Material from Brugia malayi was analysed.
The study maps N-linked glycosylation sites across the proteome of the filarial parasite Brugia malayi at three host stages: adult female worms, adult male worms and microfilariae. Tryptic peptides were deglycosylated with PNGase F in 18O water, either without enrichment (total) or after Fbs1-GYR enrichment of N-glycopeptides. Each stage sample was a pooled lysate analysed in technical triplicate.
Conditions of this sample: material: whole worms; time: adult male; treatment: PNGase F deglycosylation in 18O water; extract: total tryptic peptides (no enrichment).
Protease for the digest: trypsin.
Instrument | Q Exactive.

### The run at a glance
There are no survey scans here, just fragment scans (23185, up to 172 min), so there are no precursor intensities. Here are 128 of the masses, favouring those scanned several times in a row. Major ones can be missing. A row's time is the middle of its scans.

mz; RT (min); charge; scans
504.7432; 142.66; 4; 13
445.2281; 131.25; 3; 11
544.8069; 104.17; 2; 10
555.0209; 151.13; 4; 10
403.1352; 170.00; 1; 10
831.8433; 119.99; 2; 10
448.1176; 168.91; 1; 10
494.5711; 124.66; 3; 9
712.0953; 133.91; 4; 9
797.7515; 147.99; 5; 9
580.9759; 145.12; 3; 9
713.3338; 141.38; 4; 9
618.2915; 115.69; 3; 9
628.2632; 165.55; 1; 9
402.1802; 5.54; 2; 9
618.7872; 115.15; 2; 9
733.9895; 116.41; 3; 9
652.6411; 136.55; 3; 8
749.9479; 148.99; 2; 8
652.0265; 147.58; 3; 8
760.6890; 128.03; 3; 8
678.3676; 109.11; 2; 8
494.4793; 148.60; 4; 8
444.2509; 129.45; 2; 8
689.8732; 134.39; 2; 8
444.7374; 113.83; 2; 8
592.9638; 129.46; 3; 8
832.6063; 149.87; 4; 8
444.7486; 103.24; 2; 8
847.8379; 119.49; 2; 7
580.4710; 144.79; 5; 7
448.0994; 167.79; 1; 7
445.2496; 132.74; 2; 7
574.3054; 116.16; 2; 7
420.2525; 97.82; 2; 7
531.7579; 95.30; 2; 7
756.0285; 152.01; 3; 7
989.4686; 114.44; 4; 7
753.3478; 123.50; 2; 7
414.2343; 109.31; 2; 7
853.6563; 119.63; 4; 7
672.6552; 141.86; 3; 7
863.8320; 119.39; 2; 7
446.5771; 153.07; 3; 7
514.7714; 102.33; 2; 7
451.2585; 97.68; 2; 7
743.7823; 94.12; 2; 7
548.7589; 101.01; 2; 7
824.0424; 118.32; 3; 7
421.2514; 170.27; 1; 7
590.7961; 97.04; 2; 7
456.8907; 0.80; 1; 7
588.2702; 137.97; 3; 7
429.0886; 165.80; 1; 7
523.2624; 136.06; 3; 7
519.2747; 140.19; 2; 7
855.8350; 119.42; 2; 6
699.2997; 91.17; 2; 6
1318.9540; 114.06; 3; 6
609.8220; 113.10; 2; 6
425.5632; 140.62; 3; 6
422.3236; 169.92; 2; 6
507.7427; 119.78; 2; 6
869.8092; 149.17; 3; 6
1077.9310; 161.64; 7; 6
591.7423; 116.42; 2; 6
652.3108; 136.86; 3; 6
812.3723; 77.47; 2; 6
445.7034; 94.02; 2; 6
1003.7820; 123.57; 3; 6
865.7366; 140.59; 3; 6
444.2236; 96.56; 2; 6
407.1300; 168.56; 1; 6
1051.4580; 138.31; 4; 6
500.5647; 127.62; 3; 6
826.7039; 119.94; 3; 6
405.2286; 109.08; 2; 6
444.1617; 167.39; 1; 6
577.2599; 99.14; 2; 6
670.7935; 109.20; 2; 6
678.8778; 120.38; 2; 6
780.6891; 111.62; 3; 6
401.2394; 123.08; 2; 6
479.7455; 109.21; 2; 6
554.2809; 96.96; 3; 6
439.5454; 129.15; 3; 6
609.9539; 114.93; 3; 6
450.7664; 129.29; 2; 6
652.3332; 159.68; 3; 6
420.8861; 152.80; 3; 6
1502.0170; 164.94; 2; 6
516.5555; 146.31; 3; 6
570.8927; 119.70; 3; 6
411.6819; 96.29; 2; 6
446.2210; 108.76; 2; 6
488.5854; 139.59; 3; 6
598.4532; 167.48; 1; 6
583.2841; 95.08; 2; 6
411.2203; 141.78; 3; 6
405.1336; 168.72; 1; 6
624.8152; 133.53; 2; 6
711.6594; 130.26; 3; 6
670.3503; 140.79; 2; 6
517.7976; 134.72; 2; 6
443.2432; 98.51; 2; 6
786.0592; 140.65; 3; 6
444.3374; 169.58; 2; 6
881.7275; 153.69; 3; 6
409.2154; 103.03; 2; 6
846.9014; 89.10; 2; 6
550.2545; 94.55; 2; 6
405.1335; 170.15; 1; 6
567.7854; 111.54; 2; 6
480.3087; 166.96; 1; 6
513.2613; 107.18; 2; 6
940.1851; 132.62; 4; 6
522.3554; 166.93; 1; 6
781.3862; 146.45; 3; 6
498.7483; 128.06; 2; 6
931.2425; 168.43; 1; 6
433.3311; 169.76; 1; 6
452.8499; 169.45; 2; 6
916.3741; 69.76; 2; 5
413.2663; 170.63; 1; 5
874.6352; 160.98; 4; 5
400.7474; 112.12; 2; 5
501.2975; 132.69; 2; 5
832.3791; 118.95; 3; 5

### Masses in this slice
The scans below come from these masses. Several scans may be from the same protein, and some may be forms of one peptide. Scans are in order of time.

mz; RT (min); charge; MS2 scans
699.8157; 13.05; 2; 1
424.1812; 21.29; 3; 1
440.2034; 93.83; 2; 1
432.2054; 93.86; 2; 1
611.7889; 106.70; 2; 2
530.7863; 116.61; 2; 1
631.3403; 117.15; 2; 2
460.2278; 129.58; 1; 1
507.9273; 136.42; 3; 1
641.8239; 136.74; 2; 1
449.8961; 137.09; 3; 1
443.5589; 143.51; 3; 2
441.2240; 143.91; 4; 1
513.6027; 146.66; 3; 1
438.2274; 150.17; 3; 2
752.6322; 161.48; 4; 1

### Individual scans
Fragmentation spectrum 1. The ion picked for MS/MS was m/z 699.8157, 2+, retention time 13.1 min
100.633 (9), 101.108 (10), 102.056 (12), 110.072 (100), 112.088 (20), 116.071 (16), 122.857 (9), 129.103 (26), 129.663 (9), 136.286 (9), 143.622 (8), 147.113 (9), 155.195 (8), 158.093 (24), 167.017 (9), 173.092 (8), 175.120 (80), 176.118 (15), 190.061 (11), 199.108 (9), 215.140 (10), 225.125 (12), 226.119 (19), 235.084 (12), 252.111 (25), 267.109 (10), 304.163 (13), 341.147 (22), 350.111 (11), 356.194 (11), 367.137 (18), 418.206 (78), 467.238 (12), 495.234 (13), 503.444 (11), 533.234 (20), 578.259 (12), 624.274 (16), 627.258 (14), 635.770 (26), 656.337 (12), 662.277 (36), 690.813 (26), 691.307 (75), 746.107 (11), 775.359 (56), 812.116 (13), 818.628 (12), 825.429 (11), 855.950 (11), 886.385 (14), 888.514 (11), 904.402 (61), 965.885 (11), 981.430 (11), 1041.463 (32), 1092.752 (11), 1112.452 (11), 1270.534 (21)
Candidate peptides:
  KDNHELEDNER - 99%
Ion assignments:
101.108  a(1)+
102.056  immonium E
110.072  immonium H
112.088  immonium R-NH3
158.093  y(1)-NH3+
175.120  y(1)+
226.119  b(2)-H2O+
252.111  internal NH
267.109  internal HE
304.163  y(2)+
341.147  b(3)-NH3+
367.137  internal DNH
418.206  y(3)+
467.238  a(4)+
495.234  b(4)+
533.234  y(4)+
578.259  y(9)++
624.274  b(5)+
627.258  y(10)-NH3++
635.770  y(10)++
662.277  y(5)+
690.813  prec-H2O++
691.307  prec-NH3++
775.359  y(6)+
904.402  y(7)+
981.430  b(8)+
1041.463  y(8)+
1270.534  y(10)+

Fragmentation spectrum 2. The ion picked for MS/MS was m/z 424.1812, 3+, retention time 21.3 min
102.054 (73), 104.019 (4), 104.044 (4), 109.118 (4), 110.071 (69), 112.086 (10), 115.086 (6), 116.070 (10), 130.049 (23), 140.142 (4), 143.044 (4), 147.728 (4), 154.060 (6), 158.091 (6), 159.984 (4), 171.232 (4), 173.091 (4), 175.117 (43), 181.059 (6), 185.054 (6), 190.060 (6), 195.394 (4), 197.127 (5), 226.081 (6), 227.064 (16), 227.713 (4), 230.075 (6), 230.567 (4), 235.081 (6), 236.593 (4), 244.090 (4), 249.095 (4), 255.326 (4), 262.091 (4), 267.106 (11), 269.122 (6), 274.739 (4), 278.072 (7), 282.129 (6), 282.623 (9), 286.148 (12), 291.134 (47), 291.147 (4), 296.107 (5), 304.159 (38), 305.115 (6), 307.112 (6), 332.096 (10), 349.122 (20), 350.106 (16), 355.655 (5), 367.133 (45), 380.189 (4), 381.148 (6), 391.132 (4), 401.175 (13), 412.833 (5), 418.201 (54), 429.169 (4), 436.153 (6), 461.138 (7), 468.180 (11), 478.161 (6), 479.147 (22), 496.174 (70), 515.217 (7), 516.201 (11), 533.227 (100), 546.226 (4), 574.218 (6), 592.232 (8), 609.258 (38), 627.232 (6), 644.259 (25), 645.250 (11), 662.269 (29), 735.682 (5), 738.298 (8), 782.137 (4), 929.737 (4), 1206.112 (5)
Relative to scan 1, this peptide measures about 128.10 Da lighter. Recurring here: that scan's y(1)+, y(2)+, y(3)+, y(4)+ and y(5)+. Shifted by that mass: that scan's b(4)+ to 367.133 (b(3)+ here), b(5)+ to 496.174 (b(4)+ here).
Candidate peptides:
  DNHELEDNER - 99%
Ion assignments:
102.054  immonium E
110.071  immonium H
112.086  immonium R-NH3
158.091  y(1)-NH3+
175.117  y(1)+
226.081  internal NE-H2O
230.075  b(2)+
244.090  internal NE
249.095  internal HE-H2O
267.106  internal HE
286.148  y(2)-H2O+
304.159  y(2)+
349.122  b(3)-H2O+
350.106  b(3)-NH3+
367.133  b(3)+
380.189  internal HEL
381.148  internal NHE
401.175  y(3)-NH3+
418.201  y(3)+
468.180  a(4)+
478.161  b(4)-H2O+
479.147  b(4)-NH3+
496.174  b(4)+
515.217  y(4)-H2O+
516.201  y(4)-NH3+
533.227  y(4)+
592.232  b(5)-NH3+
609.258  b(5)+
644.259  y(5)-H2O+
662.269  y(5)+
738.298  b(6)+

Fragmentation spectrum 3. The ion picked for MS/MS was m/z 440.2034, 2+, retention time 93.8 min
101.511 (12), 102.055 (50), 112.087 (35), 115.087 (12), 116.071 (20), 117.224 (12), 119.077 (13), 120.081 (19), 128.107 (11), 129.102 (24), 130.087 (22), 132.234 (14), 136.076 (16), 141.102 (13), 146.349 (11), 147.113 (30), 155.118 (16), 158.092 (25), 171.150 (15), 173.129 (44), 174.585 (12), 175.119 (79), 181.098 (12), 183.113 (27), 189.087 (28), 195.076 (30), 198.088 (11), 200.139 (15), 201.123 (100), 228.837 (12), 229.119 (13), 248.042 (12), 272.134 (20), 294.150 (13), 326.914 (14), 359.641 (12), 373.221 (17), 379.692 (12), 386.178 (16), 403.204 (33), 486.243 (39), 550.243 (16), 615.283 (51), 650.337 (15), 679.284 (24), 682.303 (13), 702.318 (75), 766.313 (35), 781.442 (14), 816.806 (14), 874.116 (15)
Candidate peptides:
  LSEM(+15.99)NNR - 99%
Ion assignments:
102.055  immonium E
112.087  immonium R-NH3
158.092  y(1)-NH3+
173.129  a(2)+
175.119  y(1)+
183.113  b(2)-H2O+
201.123  b(2)+
272.134  y(2)-NH3+
386.178  y(3)-NH3+
403.204  y(3)+
486.243  y(4)-CH4SO+
550.243  y(4)+
615.283  y(5)-CH4SO+
679.284  y(5)+
702.318  y(6)-CH4SO+
766.313  y(6)+

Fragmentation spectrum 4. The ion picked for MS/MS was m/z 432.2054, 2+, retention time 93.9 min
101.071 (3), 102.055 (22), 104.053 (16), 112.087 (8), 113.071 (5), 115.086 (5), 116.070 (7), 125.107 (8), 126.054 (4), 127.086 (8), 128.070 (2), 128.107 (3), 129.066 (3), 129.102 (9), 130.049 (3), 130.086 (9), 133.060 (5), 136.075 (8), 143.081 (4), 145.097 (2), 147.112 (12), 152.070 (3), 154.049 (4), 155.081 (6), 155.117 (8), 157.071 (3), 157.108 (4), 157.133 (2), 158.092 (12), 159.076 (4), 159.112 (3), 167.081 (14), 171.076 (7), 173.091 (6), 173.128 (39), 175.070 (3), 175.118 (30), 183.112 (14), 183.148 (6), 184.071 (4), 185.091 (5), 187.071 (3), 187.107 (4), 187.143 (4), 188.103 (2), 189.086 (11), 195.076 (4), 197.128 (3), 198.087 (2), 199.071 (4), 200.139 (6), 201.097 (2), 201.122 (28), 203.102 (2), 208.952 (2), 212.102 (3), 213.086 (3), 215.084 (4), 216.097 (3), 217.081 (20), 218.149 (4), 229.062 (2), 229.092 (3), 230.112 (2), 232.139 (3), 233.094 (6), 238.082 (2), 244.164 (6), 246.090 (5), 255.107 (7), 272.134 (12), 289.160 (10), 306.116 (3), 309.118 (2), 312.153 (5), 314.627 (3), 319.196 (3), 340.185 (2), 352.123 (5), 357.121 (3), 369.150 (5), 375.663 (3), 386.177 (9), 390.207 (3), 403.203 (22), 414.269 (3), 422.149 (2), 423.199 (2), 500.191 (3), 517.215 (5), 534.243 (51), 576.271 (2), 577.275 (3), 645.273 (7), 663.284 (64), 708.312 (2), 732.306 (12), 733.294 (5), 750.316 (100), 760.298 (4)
Against scan 3, the neutral mass is about 16.00 Da lighter. Recurring here: scan 3's b(2)+, y(1)+ and y(3)+. Shifted by that mass: that scan's y(4)+ to 534.243, y(5)+ to 663.284, y(6)+ to 750.316.
Candidate peptides:
  LSEMNNR - 99%
Ion assignments:
102.055  immonium E
104.053  immonium M
112.087  immonium R-NH3
157.108  y(1)-H2O+
158.092  y(1)-NH3+
173.128  a(2)+
175.118  y(1)+
183.112  b(2)-H2O+
189.086  internal SE-CO
199.071  internal SE-H2O
201.097  internal NN-CO
201.122  b(2)+
217.081  internal SE
229.092  internal NN
246.090  internal MN
272.134  y(2)-NH3+
289.160  y(2)+
312.153  b(3)-H2O+
375.663  y(6)++
386.177  y(3)-NH3+
403.203  y(3)+
423.199  prec-H2O++
517.215  y(4)-NH3+
534.243  y(4)+
645.273  y(5)-H2O+
663.284  y(5)+
732.306  y(6)-H2O+
733.294  y(6)-NH3+
750.316  y(6)+

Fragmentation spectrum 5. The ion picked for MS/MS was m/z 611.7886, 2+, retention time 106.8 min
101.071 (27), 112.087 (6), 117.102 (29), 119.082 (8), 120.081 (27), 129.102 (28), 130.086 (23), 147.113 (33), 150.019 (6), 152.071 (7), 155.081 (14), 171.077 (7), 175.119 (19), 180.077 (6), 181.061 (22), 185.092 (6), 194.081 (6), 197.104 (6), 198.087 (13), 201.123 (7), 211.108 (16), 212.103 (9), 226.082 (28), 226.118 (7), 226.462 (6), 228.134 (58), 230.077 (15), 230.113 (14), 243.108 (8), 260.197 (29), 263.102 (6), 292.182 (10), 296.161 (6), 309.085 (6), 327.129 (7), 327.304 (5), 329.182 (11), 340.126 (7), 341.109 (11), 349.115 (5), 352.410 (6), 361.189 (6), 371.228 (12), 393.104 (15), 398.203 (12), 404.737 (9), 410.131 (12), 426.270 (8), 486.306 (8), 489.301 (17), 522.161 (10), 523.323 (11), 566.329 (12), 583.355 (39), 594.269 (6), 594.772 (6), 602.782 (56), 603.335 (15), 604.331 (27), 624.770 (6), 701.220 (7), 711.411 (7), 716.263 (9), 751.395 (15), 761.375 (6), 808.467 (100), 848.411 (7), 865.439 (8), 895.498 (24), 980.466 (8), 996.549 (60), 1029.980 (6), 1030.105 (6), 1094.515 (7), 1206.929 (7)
Candidate peptides:
  QNDNFDTQLK - 99%
Ion assignments:
101.071  a(1)+
120.081  immonium F
129.102  y(1)-H2O+
130.086  y(1)-NH3+
147.113  y(1)+
226.082  b(2)-NH3+
243.108  b(2)+
260.197  y(2)+
340.126  b(3)-H2O+
341.109  b(3)-NH3+
371.228  y(3)-NH3+
489.301  y(4)+
602.782  prec-H2O++
604.331  y(5)+
716.263  b(6)-H2O+
751.395  y(6)+
848.411  y(7)-NH3+
865.439  y(7)+
980.466  y(8)+
1094.515  y(9)+
Likely also present: VQTSPGAPPTLR [z=2] - y(1)+ 175.119, b(2)+ 228.134, b(3)+ 329.182, y(4)+ 486.306, y(5)+ 583.355, y(7)+ 711.411, y(8)+ 808.467, y(9)+ 895.498, y(10)+ 996.549

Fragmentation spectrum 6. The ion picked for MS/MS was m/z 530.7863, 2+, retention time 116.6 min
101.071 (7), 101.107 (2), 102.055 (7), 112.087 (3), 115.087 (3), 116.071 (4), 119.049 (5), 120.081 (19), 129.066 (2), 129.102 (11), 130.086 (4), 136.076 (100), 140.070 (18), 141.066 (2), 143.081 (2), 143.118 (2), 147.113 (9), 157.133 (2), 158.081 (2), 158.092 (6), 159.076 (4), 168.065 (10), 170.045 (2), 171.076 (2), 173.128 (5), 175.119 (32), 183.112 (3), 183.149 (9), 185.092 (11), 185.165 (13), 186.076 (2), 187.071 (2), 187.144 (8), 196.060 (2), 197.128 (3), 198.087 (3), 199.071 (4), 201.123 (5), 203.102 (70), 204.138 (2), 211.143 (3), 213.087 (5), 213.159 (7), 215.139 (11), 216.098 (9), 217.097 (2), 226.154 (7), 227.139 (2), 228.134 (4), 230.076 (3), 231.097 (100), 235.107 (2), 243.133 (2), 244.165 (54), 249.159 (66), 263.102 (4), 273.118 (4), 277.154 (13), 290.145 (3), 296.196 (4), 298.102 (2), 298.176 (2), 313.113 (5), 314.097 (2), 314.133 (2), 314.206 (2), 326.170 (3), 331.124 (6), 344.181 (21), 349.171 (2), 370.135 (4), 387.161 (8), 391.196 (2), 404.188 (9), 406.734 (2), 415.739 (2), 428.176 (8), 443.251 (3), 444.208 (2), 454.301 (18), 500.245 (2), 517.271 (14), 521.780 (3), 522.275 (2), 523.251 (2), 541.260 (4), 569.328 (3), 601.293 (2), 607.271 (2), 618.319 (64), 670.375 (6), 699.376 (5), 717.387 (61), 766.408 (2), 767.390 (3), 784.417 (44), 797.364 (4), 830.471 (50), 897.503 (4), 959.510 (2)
Candidate peptides:
  TEIVTLNDR - 99%
Ion assignments:
102.055  immonium E
112.087  immonium R-NH3
158.092  y(1)-NH3+
173.128  internal VT-CO
175.119  y(1)+
183.112  internal VT-H2O
185.165  internal IV-CO
187.144  internal TL-CO
197.128  internal TL-H2O
201.123  internal VT
203.102  a(2)+
213.087  b(2)-H2O+
213.159  internal IV
215.139  internal TL
228.134  internal LN
230.076  internal ND
231.097  b(2)+
243.133  internal EI
273.118  y(2)-NH3+
290.145  y(2)+
296.196  internal IVT-H2O
314.206  internal IVT
326.170  b(3)-H2O+
344.181  b(3)+
387.161  y(3)-NH3+
404.188  y(3)+
406.734  y(7)-H2O++
415.739  y(7)++
443.251  b(4)+
444.208  internal TLND
500.245  y(4)-NH3+
517.271  y(4)+
521.780  prec-H2O++
522.275  prec-NH3++
601.293  y(5)-NH3+
618.319  y(5)+
699.376  y(6)-H2O+
717.387  y(6)+
830.471  y(7)+
959.510  y(8)+

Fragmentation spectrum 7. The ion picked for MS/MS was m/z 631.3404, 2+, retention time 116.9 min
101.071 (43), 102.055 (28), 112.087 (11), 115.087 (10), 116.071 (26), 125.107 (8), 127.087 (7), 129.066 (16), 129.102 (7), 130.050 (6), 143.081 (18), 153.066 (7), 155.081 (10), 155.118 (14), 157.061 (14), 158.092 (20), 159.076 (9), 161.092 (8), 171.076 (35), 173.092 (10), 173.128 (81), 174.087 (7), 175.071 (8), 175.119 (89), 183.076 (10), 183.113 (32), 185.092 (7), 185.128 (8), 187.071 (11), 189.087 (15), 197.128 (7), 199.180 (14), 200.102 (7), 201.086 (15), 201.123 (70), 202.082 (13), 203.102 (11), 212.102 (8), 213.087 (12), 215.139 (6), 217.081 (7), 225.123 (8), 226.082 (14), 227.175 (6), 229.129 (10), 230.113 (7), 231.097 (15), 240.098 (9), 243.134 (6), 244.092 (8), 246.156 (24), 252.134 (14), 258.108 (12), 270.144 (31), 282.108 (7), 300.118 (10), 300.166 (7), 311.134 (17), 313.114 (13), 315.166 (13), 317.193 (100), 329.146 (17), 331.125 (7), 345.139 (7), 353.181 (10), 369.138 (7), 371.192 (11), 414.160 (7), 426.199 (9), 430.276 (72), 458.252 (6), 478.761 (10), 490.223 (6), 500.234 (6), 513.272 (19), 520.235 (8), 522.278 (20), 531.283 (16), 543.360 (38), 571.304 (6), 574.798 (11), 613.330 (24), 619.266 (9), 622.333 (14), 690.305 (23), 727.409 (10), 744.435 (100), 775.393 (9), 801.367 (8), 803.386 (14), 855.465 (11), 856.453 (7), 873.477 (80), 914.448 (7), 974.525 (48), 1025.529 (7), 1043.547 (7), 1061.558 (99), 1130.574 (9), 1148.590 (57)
Candidate peptides:
  LSSTENSLIAAR - 99%
Ion assignments:
102.055  immonium E
112.087  immonium R-NH3
115.087  internal AA-CO
143.081  internal AA
157.061  internal SS-H2O
158.092  y(1)-NH3+
161.092  internal ST-CO
171.076  internal ST-H2O
173.128  a(2)+
174.087  internal NS-CO
175.071  internal SS
175.119  y(1)+
183.113  b(2)-H2O+
185.128  internal IA
189.087  internal ST
199.180  internal LI-CO
201.123  b(2)+
202.082  internal NS
203.102  internal TE-CO
213.087  internal TE-H2O
226.082  internal EN-H2O
227.175  internal LI
229.129  y(2)-NH3+
231.097  internal TE
244.092  internal EN
246.156  y(2)+
270.144  b(3)-H2O+
300.166  y(3)-NH3+
313.114  internal ENS-H2O
315.166  internal NSL
317.193  y(3)+
331.125  internal ENS
345.139  internal TEN
371.192  b(4)-H2O+
430.276  y(4)+
478.761  y(9)-H2O++
500.234  b(5)-H2O+
522.278  y(10)-H2O++
531.283  y(10)++
543.360  y(5)+
574.798  y(11)++
622.333  prec-H2O++
727.409  y(7)-NH3+
744.435  y(7)+
855.465  y(8)-H2O+
856.453  y(8)-NH3+
873.477  y(8)+
974.525  y(9)+
1043.547  y(10)-H2O+
1061.558  y(10)+
1130.574  y(11)-H2O+
1148.590  y(11)+

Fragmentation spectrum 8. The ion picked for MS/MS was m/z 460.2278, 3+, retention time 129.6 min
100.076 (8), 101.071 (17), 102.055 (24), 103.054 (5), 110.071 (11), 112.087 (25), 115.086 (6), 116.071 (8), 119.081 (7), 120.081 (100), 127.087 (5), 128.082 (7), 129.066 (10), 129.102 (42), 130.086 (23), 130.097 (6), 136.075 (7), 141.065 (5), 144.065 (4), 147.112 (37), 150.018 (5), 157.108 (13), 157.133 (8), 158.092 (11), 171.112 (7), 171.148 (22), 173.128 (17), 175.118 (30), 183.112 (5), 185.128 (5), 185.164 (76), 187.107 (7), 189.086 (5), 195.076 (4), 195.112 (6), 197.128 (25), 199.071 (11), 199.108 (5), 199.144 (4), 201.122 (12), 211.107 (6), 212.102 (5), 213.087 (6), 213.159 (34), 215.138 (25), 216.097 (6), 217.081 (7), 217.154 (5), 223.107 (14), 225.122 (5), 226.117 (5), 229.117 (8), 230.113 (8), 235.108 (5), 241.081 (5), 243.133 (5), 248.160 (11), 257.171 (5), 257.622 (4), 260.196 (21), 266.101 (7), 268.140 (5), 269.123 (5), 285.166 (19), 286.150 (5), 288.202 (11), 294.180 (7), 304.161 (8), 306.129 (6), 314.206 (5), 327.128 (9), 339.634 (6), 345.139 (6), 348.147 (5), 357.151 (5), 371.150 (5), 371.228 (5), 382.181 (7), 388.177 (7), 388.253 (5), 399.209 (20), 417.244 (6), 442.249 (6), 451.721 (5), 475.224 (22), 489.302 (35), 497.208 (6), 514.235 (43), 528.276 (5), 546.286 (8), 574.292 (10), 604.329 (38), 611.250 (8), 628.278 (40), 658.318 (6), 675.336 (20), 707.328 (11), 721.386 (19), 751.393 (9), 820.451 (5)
Against scan 5, the neutral mass is about 156.10 Da heavier. Shared peaks include that scan's y(1)+, y(2)+, y(4)+, y(5)+ and y(6)+. Moved by the same mass: that scan's b(2)+ to 399.209 (b(3)+ here).
Candidate peptides:
  RQNDNFDTQLK - 99%
Ion assignments:
101.071  immonium Q
112.087  immonium R-NH3
120.081  immonium F
129.102  y(1)-H2O+
130.086  y(1)-NH3+
147.112  y(1)+
257.171  a(2)+
257.622  b(4)++
260.196  y(2)+
268.140  b(2)-NH3+
285.166  b(2)+
306.129  b(5)-NH3++
327.128  internal DTQ-H2O
345.139  internal DTQ
371.228  y(3)-NH3+
382.181  b(3)-NH3+
388.177  b(6)++
388.253  y(3)+
399.209  b(3)+
489.302  y(4)+
497.208  b(4)-NH3+
514.235  b(4)+
604.329  y(5)+
611.250  b(5)-NH3+
628.278  b(5)+
751.393  y(6)+

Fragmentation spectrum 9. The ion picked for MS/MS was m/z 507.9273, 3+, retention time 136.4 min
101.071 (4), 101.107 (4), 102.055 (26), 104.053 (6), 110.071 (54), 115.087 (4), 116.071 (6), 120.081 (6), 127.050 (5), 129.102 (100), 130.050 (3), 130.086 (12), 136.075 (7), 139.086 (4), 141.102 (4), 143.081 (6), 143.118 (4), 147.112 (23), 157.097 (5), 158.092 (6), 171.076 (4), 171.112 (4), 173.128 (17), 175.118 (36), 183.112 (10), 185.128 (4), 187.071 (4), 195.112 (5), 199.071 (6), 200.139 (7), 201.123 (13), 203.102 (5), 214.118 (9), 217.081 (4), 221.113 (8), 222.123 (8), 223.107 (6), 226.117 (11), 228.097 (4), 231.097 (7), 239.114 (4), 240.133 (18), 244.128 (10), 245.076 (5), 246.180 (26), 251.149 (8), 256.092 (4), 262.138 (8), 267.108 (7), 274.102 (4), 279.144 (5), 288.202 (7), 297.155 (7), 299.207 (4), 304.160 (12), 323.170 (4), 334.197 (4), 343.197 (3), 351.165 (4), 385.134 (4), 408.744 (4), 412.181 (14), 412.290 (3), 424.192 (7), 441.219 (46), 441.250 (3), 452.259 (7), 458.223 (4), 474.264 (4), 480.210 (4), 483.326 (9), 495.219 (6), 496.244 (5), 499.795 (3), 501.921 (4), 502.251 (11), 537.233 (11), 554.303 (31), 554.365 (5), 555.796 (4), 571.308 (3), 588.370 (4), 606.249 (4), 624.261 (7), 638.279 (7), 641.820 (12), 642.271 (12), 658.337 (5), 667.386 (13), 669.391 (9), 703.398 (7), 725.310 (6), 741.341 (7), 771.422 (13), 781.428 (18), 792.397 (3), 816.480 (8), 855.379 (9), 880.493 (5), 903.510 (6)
Candidate peptides:
  (-17.03)-QKGDTEVNLLHER - 99%
Ion assignments:
101.071  immonium Q
101.107  immonium K
102.055  immonium E
110.071  immonium H
158.092  y(1)-NH3+
175.118  y(1)+
221.113  y(3)++
222.123  b(2)-H2O+
223.107  b(2)-NH3+
240.133  b(2)+
256.092  internal GDT-H2O
274.102  internal GDT
279.144  b(3)-H2O+
297.155  b(3)+
304.160  y(2)+
334.197  y(5)++
412.181  b(4)+
424.192  y(3)-NH3+
441.219  y(3)+
495.219  b(5)-H2O+
501.921  prec-H2O+++
502.251  prec-NH3+++
554.303  y(4)+
555.796  y(9)++
624.261  b(6)-H2O+
641.820  y(11)++
642.271  b(6)+
667.386  y(5)+
741.341  b(7)+
781.428  y(6)+
855.379  b(8)+
880.493  y(7)+
Likely also present: LSIDKVDVK [z=2] - y(1)+ 147.112, b(2)+ 201.123, y(2)+ 246.180, y(5)+ 588.370, y(6)+ 703.398, b(7)+ 771.422, y(7)+ 816.480, y(8)+ 903.510

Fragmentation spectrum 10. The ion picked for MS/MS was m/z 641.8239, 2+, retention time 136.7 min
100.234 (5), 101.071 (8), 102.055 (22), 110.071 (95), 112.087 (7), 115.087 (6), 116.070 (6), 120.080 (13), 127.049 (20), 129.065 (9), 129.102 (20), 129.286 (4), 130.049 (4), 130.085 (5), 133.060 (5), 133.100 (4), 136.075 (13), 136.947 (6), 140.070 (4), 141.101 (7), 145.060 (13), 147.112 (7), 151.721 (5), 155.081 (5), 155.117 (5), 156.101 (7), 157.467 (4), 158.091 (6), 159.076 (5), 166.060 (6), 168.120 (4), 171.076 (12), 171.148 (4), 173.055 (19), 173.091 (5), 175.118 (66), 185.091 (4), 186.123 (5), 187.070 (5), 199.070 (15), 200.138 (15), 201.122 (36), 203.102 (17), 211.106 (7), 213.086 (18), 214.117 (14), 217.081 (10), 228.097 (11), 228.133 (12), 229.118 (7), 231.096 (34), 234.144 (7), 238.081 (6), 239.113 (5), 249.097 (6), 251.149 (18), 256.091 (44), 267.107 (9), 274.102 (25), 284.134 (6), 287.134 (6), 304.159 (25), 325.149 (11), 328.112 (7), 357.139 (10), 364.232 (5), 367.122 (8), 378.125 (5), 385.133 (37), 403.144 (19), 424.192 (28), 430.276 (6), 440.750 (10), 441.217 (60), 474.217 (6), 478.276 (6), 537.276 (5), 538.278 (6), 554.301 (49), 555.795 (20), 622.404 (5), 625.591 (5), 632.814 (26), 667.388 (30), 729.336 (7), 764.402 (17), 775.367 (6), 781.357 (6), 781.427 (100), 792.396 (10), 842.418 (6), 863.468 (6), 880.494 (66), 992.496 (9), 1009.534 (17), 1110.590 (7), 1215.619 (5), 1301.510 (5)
Relative to scan 9, the neutral mass is about 239.13 Da lighter. Recurring here: that scan's y(1)+, y(2)+, y(3)+, y(4)+, y(5)+, y(6)+, y(7)+ and y(9)++. Moved by the same mass: that scan's b(4)+ to 173.055 (b(2)+ here), b(6)+ to 403.144 (b(4)+ here).
Candidate peptides:
  GDTEVNLLHER - 99%
Ion assignments:
102.055  immonium E
110.071  immonium H
112.087  immonium R-NH3
145.060  a(2)+
158.091  y(1)-NH3+
173.055  b(2)+
175.118  y(1)+
186.123  internal VN-CO
199.070  internal DT-H2O
200.138  internal NL-CO
201.122  internal EV-CO
203.102  internal TE-CO
211.106  internal EV-H2O
213.086  internal TE-H2O
214.117  internal VN
217.081  internal DT
228.133  internal NL
229.118  internal EV
231.096  internal TE
239.113  internal HE-CO
249.097  internal HE-H2O
251.149  internal LH
256.091  b(3)-H2O+
267.107  internal HE
274.102  b(3)+
287.134  y(2)-NH3+
304.159  y(2)+
364.232  internal LLH
385.133  b(4)-H2O+
403.144  b(4)+
424.192  y(3)-NH3+
440.750  y(7)++
441.217  y(3)+
478.276  internal NLLH
537.276  y(4)-NH3+
554.301  y(4)+
555.795  y(9)++
632.814  prec-H2O++
667.388  y(5)+
729.336  b(7)+
764.402  y(6)-NH3+
781.427  y(6)+
842.418  b(8)+
863.468  y(7)-NH3+
880.494  y(7)+
1009.534  y(8)+
1110.590  y(9)+

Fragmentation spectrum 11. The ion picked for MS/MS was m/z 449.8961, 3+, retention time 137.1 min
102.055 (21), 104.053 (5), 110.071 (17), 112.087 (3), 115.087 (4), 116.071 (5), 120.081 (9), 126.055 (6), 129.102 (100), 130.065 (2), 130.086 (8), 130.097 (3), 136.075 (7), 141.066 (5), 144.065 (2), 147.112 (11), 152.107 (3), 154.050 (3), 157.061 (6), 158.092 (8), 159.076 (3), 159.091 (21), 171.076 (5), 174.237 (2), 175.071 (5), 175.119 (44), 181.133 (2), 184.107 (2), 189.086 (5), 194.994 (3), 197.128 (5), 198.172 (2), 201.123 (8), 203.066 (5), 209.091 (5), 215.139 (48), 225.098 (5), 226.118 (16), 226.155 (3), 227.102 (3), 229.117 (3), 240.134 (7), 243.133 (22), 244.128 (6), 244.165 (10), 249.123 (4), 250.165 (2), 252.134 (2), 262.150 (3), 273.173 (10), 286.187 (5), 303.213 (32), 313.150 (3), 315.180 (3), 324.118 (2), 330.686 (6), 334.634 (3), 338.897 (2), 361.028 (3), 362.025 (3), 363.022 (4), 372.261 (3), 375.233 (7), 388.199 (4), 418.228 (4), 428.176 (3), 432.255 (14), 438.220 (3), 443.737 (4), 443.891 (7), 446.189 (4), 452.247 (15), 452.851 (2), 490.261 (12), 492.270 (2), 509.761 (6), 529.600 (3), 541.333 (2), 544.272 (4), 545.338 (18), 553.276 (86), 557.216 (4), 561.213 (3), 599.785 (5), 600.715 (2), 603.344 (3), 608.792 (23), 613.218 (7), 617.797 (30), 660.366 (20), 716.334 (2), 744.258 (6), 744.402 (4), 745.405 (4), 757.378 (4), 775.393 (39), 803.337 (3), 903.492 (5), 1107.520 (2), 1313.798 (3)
Candidate peptides:
  LESDKDDLEKR - 99%
Ion assignments:
102.055  immonium E
112.087  immonium R-NH3
158.092  y(1)-NH3+
175.071  internal SD-CO
175.119  y(1)+
201.123  internal DL-CO
203.066  internal SD
215.139  a(2)+
229.117  internal DL
243.133  b(2)+
244.128  internal DK
273.173  y(4)++
286.187  y(2)-NH3+
303.213  y(2)+
330.686  y(5)++
388.199  y(6)++
432.255  y(3)+
443.737  y(7)-NH3++
443.891  prec-H2O+++
446.189  internal SDKD
452.247  y(7)++
509.761  y(8)++
544.272  y(9)-H2O++
545.338  y(4)+
553.276  y(9)++
608.792  y(10)-H2O++
617.797  y(10)++
660.366  y(5)+
757.378  y(6)-H2O+
775.393  y(6)+
803.337  b(7)+
903.492  y(7)+

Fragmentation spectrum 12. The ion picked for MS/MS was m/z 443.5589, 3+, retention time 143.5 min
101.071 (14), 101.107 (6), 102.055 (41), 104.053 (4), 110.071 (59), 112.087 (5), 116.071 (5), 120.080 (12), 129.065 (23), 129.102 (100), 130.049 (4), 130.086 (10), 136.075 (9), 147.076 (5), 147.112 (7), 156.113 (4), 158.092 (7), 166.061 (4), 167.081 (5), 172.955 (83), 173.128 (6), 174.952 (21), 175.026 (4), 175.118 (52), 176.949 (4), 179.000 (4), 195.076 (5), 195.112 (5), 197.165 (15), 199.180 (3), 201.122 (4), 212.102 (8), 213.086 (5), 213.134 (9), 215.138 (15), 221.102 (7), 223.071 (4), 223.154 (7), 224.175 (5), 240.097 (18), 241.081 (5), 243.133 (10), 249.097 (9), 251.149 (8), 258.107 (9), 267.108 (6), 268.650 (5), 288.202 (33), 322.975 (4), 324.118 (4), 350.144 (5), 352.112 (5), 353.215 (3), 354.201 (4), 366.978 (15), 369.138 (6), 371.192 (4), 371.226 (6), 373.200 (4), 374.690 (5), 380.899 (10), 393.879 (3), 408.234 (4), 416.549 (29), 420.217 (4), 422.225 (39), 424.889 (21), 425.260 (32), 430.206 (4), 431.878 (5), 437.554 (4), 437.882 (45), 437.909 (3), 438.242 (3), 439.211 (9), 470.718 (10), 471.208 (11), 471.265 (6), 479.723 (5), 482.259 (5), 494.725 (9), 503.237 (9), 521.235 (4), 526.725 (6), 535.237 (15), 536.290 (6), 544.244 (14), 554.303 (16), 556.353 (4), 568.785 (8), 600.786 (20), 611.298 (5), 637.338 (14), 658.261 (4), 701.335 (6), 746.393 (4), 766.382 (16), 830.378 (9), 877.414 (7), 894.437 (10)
Candidate peptides:
  KLEQEM(+15.99)EHIR - 99%
Ion assignments:
101.071  immonium Q
101.107  a(1)+
102.055  immonium E
104.053  immonium M
110.071  immonium H
112.087  immonium R-NH3
158.092  y(1)-NH3+
175.118  y(1)+
213.134  y(3)++
224.175  b(2)-H2O+
268.650  y(4)-H2O++
288.202  y(2)+
353.215  b(3)-H2O+
354.201  b(3)-NH3+
371.192  internal LEQ
371.226  b(3)+
408.234  y(3)-NH3+
422.225  prec-CH4SO+++
425.260  y(3)+
437.554  prec-H2O+++
437.882  prec-NH3+++
470.718  y(7)-H2O++
471.208  y(7)-NH3++
479.723  y(7)++
482.259  b(4)-NH3+
521.235  b(8)++
535.237  y(8)-H2O++
536.290  y(4)-H2O+
544.244  y(8)++
554.303  y(4)+
568.785  y(9)-CH4SO++
600.786  y(9)++
611.298  b(5)-NH3+
637.338  y(5)-CH4SO+
701.335  y(5)+
766.382  y(6)-CH4SO+
830.378  y(6)+
894.437  y(7)-CH4SO+

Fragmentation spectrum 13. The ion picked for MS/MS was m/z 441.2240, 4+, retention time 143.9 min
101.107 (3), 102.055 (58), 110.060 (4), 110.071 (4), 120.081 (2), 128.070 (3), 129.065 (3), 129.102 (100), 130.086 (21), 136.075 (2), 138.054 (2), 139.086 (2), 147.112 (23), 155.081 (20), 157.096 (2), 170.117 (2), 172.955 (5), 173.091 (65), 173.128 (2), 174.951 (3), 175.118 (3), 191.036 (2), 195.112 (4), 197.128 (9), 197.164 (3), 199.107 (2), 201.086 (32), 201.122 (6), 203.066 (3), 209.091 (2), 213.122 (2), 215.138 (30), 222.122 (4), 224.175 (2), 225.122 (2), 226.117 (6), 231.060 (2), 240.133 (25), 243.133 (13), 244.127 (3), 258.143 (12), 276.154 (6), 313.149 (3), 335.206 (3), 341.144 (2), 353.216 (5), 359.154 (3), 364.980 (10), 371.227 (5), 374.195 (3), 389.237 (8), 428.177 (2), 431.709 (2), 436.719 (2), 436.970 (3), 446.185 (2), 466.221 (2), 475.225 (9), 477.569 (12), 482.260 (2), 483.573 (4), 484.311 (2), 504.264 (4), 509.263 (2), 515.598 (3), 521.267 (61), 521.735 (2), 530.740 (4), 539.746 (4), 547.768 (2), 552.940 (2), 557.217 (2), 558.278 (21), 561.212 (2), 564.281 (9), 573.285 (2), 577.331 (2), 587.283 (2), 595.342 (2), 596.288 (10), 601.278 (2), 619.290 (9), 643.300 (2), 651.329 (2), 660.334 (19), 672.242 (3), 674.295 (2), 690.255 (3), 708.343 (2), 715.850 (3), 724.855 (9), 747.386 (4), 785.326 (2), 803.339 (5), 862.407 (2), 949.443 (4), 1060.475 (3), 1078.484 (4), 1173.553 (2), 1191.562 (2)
Candidate peptides:
  AELEKLESDKDDLEK - 99%
Ion assignments:
101.107  immonium K
102.055  immonium E
129.102  y(1)-H2O+
130.086  y(1)-NH3+
147.112  y(1)+
173.091  a(2)+
201.086  b(2)+
203.066  internal SD
215.138  internal EL-CO
225.122  internal EL-H2O
231.060  internal DD
243.133  internal EL
244.127  internal DK
258.143  y(2)-H2O+
276.154  y(2)+
359.154  internal DKD
371.227  y(3)-H2O+
374.195  y(6)++
389.237  y(3)+
431.709  y(7)++
436.719  prec-H2O++++
436.970  prec-NH3++++
446.185  internal SDKD
466.221  y(8)-H2O++
475.225  y(8)++
483.573  y(12)+++
484.311  internal LEKL
504.264  y(4)+
521.267  y(13)+++
530.740  y(9)-H2O++
539.746  y(9)++
564.281  y(14)+++
587.283  y(10)-H2O++
596.288  y(10)++
601.278  y(5)-H2O+
619.290  y(5)+
651.329  y(11)-H2O++
660.334  y(11)++
715.850  y(12)-H2O++
724.855  y(12)++
747.386  y(6)+
862.407  y(7)+
949.443  y(8)+
1060.475  y(9)-H2O+
1078.484  y(9)+
1173.553  y(10)-H2O+
1191.562  y(10)+

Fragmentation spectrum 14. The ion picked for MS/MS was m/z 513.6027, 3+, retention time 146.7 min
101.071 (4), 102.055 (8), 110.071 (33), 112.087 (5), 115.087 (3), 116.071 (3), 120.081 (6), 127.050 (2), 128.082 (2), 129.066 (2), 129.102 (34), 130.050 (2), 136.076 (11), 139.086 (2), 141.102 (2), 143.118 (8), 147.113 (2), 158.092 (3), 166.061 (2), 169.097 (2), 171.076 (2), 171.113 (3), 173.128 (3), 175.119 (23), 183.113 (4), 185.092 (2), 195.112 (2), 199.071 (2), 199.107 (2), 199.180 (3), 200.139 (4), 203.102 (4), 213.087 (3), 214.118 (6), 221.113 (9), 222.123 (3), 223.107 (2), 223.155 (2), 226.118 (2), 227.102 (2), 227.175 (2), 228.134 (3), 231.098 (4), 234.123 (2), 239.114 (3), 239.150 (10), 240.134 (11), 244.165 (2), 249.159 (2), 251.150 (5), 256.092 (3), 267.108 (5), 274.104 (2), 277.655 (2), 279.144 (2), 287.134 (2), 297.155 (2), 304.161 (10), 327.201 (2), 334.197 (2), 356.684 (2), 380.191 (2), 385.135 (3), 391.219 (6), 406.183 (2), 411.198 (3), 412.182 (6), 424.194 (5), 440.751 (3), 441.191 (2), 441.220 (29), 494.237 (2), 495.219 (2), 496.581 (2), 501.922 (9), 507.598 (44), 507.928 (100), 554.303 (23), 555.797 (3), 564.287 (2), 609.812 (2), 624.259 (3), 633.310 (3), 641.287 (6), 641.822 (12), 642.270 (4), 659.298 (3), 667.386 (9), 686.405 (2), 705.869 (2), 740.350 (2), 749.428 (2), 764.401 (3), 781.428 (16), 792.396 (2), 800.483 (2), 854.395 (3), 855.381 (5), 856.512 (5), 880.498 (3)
Relative to scan 9, the neutral mass is about 17.03 Da heavier. The peaks in common include that scan's y(3)++, y(4)+, y(5)+, y(5)++, y(6)+, y(7)+, y(9)++ and y(11)++. Moved by the same mass: scan 9's b(6)+ to 659.298.
Candidate peptides:
  QKGDTEVNLLHER - 99%
Ion assignments:
101.071  a(1)+
102.055  immonium E
110.071  immonium H
112.087  immonium R-NH3
120.081  b(2)-H2O++
158.092  y(1)-NH3+
175.119  y(1)+
199.180  internal LL-CO
200.139  internal NL-CO
203.102  internal TE-CO
213.087  internal TE-H2O
214.118  internal VN
221.113  y(3)++
223.155  internal LH-CO
227.175  internal LL
228.134  internal NL
231.098  internal TE
239.114  internal HE-CO
239.150  b(2)-H2O+
240.134  b(2)-NH3+
251.150  internal LH
256.092  internal GDT-H2O
267.108  internal HE
274.104  internal GDT
277.655  y(4)++
287.134  y(2)-NH3+
297.155  b(3)-NH3+
304.161  y(2)+
327.201  internal VNL
334.197  y(5)++
380.191  internal LHE
391.219  y(6)++
411.198  b(4)-H2O+
412.182  b(4)-NH3+
424.194  y(3)-NH3+
440.751  y(7)++
441.220  y(3)+
507.598  prec-H2O+++
507.928  prec-NH3+++
554.303  y(4)+
555.797  y(9)++
609.812  b(11)-NH3++
633.310  y(11)-NH3++
641.287  b(6)-H2O+
641.822  y(11)++
642.270  b(6)-NH3+
659.298  b(6)+
667.386  y(5)+
705.869  y(12)++
740.350  b(7)-H2O+
764.401  y(6)-NH3+
781.428  y(6)+
854.395  b(8)-H2O+
855.381  b(8)-NH3+
880.498  y(7)+

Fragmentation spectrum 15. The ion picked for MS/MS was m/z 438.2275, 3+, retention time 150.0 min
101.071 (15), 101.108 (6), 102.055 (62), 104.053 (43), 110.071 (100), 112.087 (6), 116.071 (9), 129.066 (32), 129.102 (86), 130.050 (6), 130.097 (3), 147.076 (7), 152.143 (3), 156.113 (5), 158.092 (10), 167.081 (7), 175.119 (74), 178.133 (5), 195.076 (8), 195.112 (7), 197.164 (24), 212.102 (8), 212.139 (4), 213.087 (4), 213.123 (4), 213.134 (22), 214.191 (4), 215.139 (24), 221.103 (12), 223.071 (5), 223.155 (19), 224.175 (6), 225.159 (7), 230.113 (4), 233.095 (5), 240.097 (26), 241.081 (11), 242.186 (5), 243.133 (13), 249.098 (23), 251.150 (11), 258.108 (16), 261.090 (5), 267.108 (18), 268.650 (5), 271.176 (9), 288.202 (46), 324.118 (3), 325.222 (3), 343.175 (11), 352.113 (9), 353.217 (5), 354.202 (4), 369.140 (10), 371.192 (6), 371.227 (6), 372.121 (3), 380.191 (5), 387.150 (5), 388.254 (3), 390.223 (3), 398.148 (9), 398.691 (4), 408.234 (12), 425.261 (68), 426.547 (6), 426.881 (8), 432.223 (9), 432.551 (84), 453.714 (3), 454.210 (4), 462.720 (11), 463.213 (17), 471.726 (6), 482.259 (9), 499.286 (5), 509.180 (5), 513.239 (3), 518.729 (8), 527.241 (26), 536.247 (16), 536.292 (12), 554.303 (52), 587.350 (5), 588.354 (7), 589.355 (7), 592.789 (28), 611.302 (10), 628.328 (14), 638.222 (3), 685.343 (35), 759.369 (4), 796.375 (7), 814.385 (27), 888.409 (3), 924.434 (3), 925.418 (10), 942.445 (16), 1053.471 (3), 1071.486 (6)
Compared with scan 12, this peptide measures about 15.99 Da lighter. The peaks in common include scan 12's b(3)+, y(1)+, y(2)+, y(3)+, y(3)++ and y(4)+. Shifted by that mass, divided by the ion's charge: scan 12's b(8)++ to 513.239, y(5)+ to 685.343, y(6)+ to 814.385, y(7)++ to 471.726, y(8)++ to 536.247.
Candidate peptides:
  KLEQEMEHIR - 99%
Ion assignments:
101.071  immonium Q
101.108  a(1)+
102.055  immonium E
104.053  immonium M
110.071  immonium H
112.087  immonium R-NH3
158.092  y(1)-NH3+
175.119  y(1)+
213.134  y(3)++
214.191  a(2)+
215.139  internal LE-CO
223.155  internal HI-CO
224.175  b(2)-H2O+
225.159  b(2)-NH3+
230.113  internal EQ-CO
233.095  internal EM-CO
240.097  internal EQ-H2O
242.186  b(2)+
243.133  internal LE
249.098  internal EH-H2O
251.150  internal HI
258.108  internal EQ
261.090  internal EM
267.108  internal EH
268.650  y(4)-H2O++
271.176  y(2)-NH3+
288.202  y(2)+
343.175  y(5)++
353.217  b(3)-H2O+
354.202  b(3)-NH3+
369.140  internal EQE-H2O
371.192  internal LEQ
371.227  b(3)+
380.191  b(6)++
387.150  internal EQE
398.148  internal MEH
398.691  y(6)-H2O++
408.234  y(3)-NH3+
425.261  y(3)+
432.223  prec-H2O+++
432.551  prec-NH3+++
462.720  y(7)-H2O++
463.213  y(7)-NH3++
471.726  y(7)++
482.259  b(4)-NH3+
499.286  b(4)+
513.239  b(8)++
527.241  y(8)-H2O++
536.247  y(8)++
536.292  y(4)-H2O+
554.303  y(4)+
592.789  y(9)++
611.302  b(5)-NH3+
628.328  b(5)+
685.343  y(5)+
759.369  b(6)+
796.375  y(6)-H2O+
814.385  y(6)+
888.409  b(7)+
924.434  y(7)-H2O+
925.418  y(7)-NH3+
942.445  y(7)+
1053.471  y(8)-H2O+
1071.486  y(8)+

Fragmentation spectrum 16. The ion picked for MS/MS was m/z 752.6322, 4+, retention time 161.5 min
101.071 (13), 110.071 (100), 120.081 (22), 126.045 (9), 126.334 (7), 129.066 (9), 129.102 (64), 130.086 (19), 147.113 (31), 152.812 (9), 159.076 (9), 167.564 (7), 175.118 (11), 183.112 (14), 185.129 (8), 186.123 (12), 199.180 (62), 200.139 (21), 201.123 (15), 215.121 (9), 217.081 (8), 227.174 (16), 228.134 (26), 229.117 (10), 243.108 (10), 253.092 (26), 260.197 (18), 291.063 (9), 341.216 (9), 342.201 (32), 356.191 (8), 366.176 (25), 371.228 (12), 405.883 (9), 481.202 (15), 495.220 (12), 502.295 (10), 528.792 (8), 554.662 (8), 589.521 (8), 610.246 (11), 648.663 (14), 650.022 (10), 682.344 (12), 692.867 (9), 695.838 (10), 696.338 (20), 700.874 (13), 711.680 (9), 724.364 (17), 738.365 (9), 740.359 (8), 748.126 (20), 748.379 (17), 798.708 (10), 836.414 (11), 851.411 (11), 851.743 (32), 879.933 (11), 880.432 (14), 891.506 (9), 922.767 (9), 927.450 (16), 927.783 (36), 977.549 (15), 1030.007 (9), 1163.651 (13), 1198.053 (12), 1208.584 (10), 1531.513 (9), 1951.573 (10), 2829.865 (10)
Candidate peptides:
  IIDLHDEIN(+0.98)GKDQDNDRLSAEINQLK - 80%
Ion assignments:
101.071  immonium Q
110.071  immonium H
129.102  y(1)-H2O+
130.086  y(1)-NH3+
147.113  y(1)+
159.076  internal SA
183.112  internal LS-H2O
186.123  internal GK
199.180  a(2)+
200.139  internal IN-CO
201.123  internal LS
227.174  b(2)+
228.134  internal IN
229.117  internal ID
243.108  internal NQ
253.092  internal HD
260.197  y(2)+
342.201  b(3)+
356.191  internal INQ
366.176  internal DLH
371.228  y(3)-NH3+
481.202  internal DLHD
495.220  internal LHDE
502.295  y(4)+
648.663  y(17)+++
700.874  y(12)++
748.126  prec-H2O++++
748.379  prec-NH3++++
836.414  b(7)+
851.743  y(22)+++
879.933  y(15)++
880.432  y(15)++ iso1
927.783  y(24)+++
1030.007  y(18)++
1208.584  y(21)++

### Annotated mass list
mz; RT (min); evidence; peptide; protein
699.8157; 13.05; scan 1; KDNHELEDNER; Bma-lfi-1.1
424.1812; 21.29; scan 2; DNHELEDNER; Bma-lfi-1.1
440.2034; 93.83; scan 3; LSEM(+15.99)NNR; Bma-lfi-1.1
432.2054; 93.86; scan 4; LSEMNNR; Bma-lfi-1.1
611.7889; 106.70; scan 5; QNDNFDTQLK; Bma-lfi-1.1
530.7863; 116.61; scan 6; TEIVTLNDR; Bma-lfi-1.1
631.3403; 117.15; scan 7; LSSTENSLIAAR; Bma-lfi-1.1
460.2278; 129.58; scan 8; RQNDNFDTQLK; Bma-lfi-1.1
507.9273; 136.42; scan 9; (-17.03)-QKGDTEVNLLHER; Bma-lfi-1.1
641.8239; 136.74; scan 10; GDTEVNLLHER; Bma-lfi-1.1
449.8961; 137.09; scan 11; LESDKDDLEKR; Bma-lfi-1.1
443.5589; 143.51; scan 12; KLEQEM(+15.99)EHIR; Bma-lfi-1.1
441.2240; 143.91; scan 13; AELEKLESDKDDLEK; Bma-lfi-1.1
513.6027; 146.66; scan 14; QKGDTEVNLLHER; Bma-lfi-1.1
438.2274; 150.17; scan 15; KLEQEMEHIR; Bma-lfi-1.1
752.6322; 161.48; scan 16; IIDLHDEIN(+0.98)GKDQDNDRLSAEINQLK (uncertain); Bma-lfi-1.1, if the peptide is right

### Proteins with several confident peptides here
- Scans 1, 2, 3, 4, 5, 6, 7, 8, 9, 10, 11, 12, 13, 14 and 15: 12 peptides of Major antigen, putative (Bma-lfi-1.1, A0A4E9FCT2). These scans cover residues 708-718, 724-735, 741-747, 760-772, 775-795, 820-828 and 880-895 of its 2029 residues. Scan 16 may belong here too.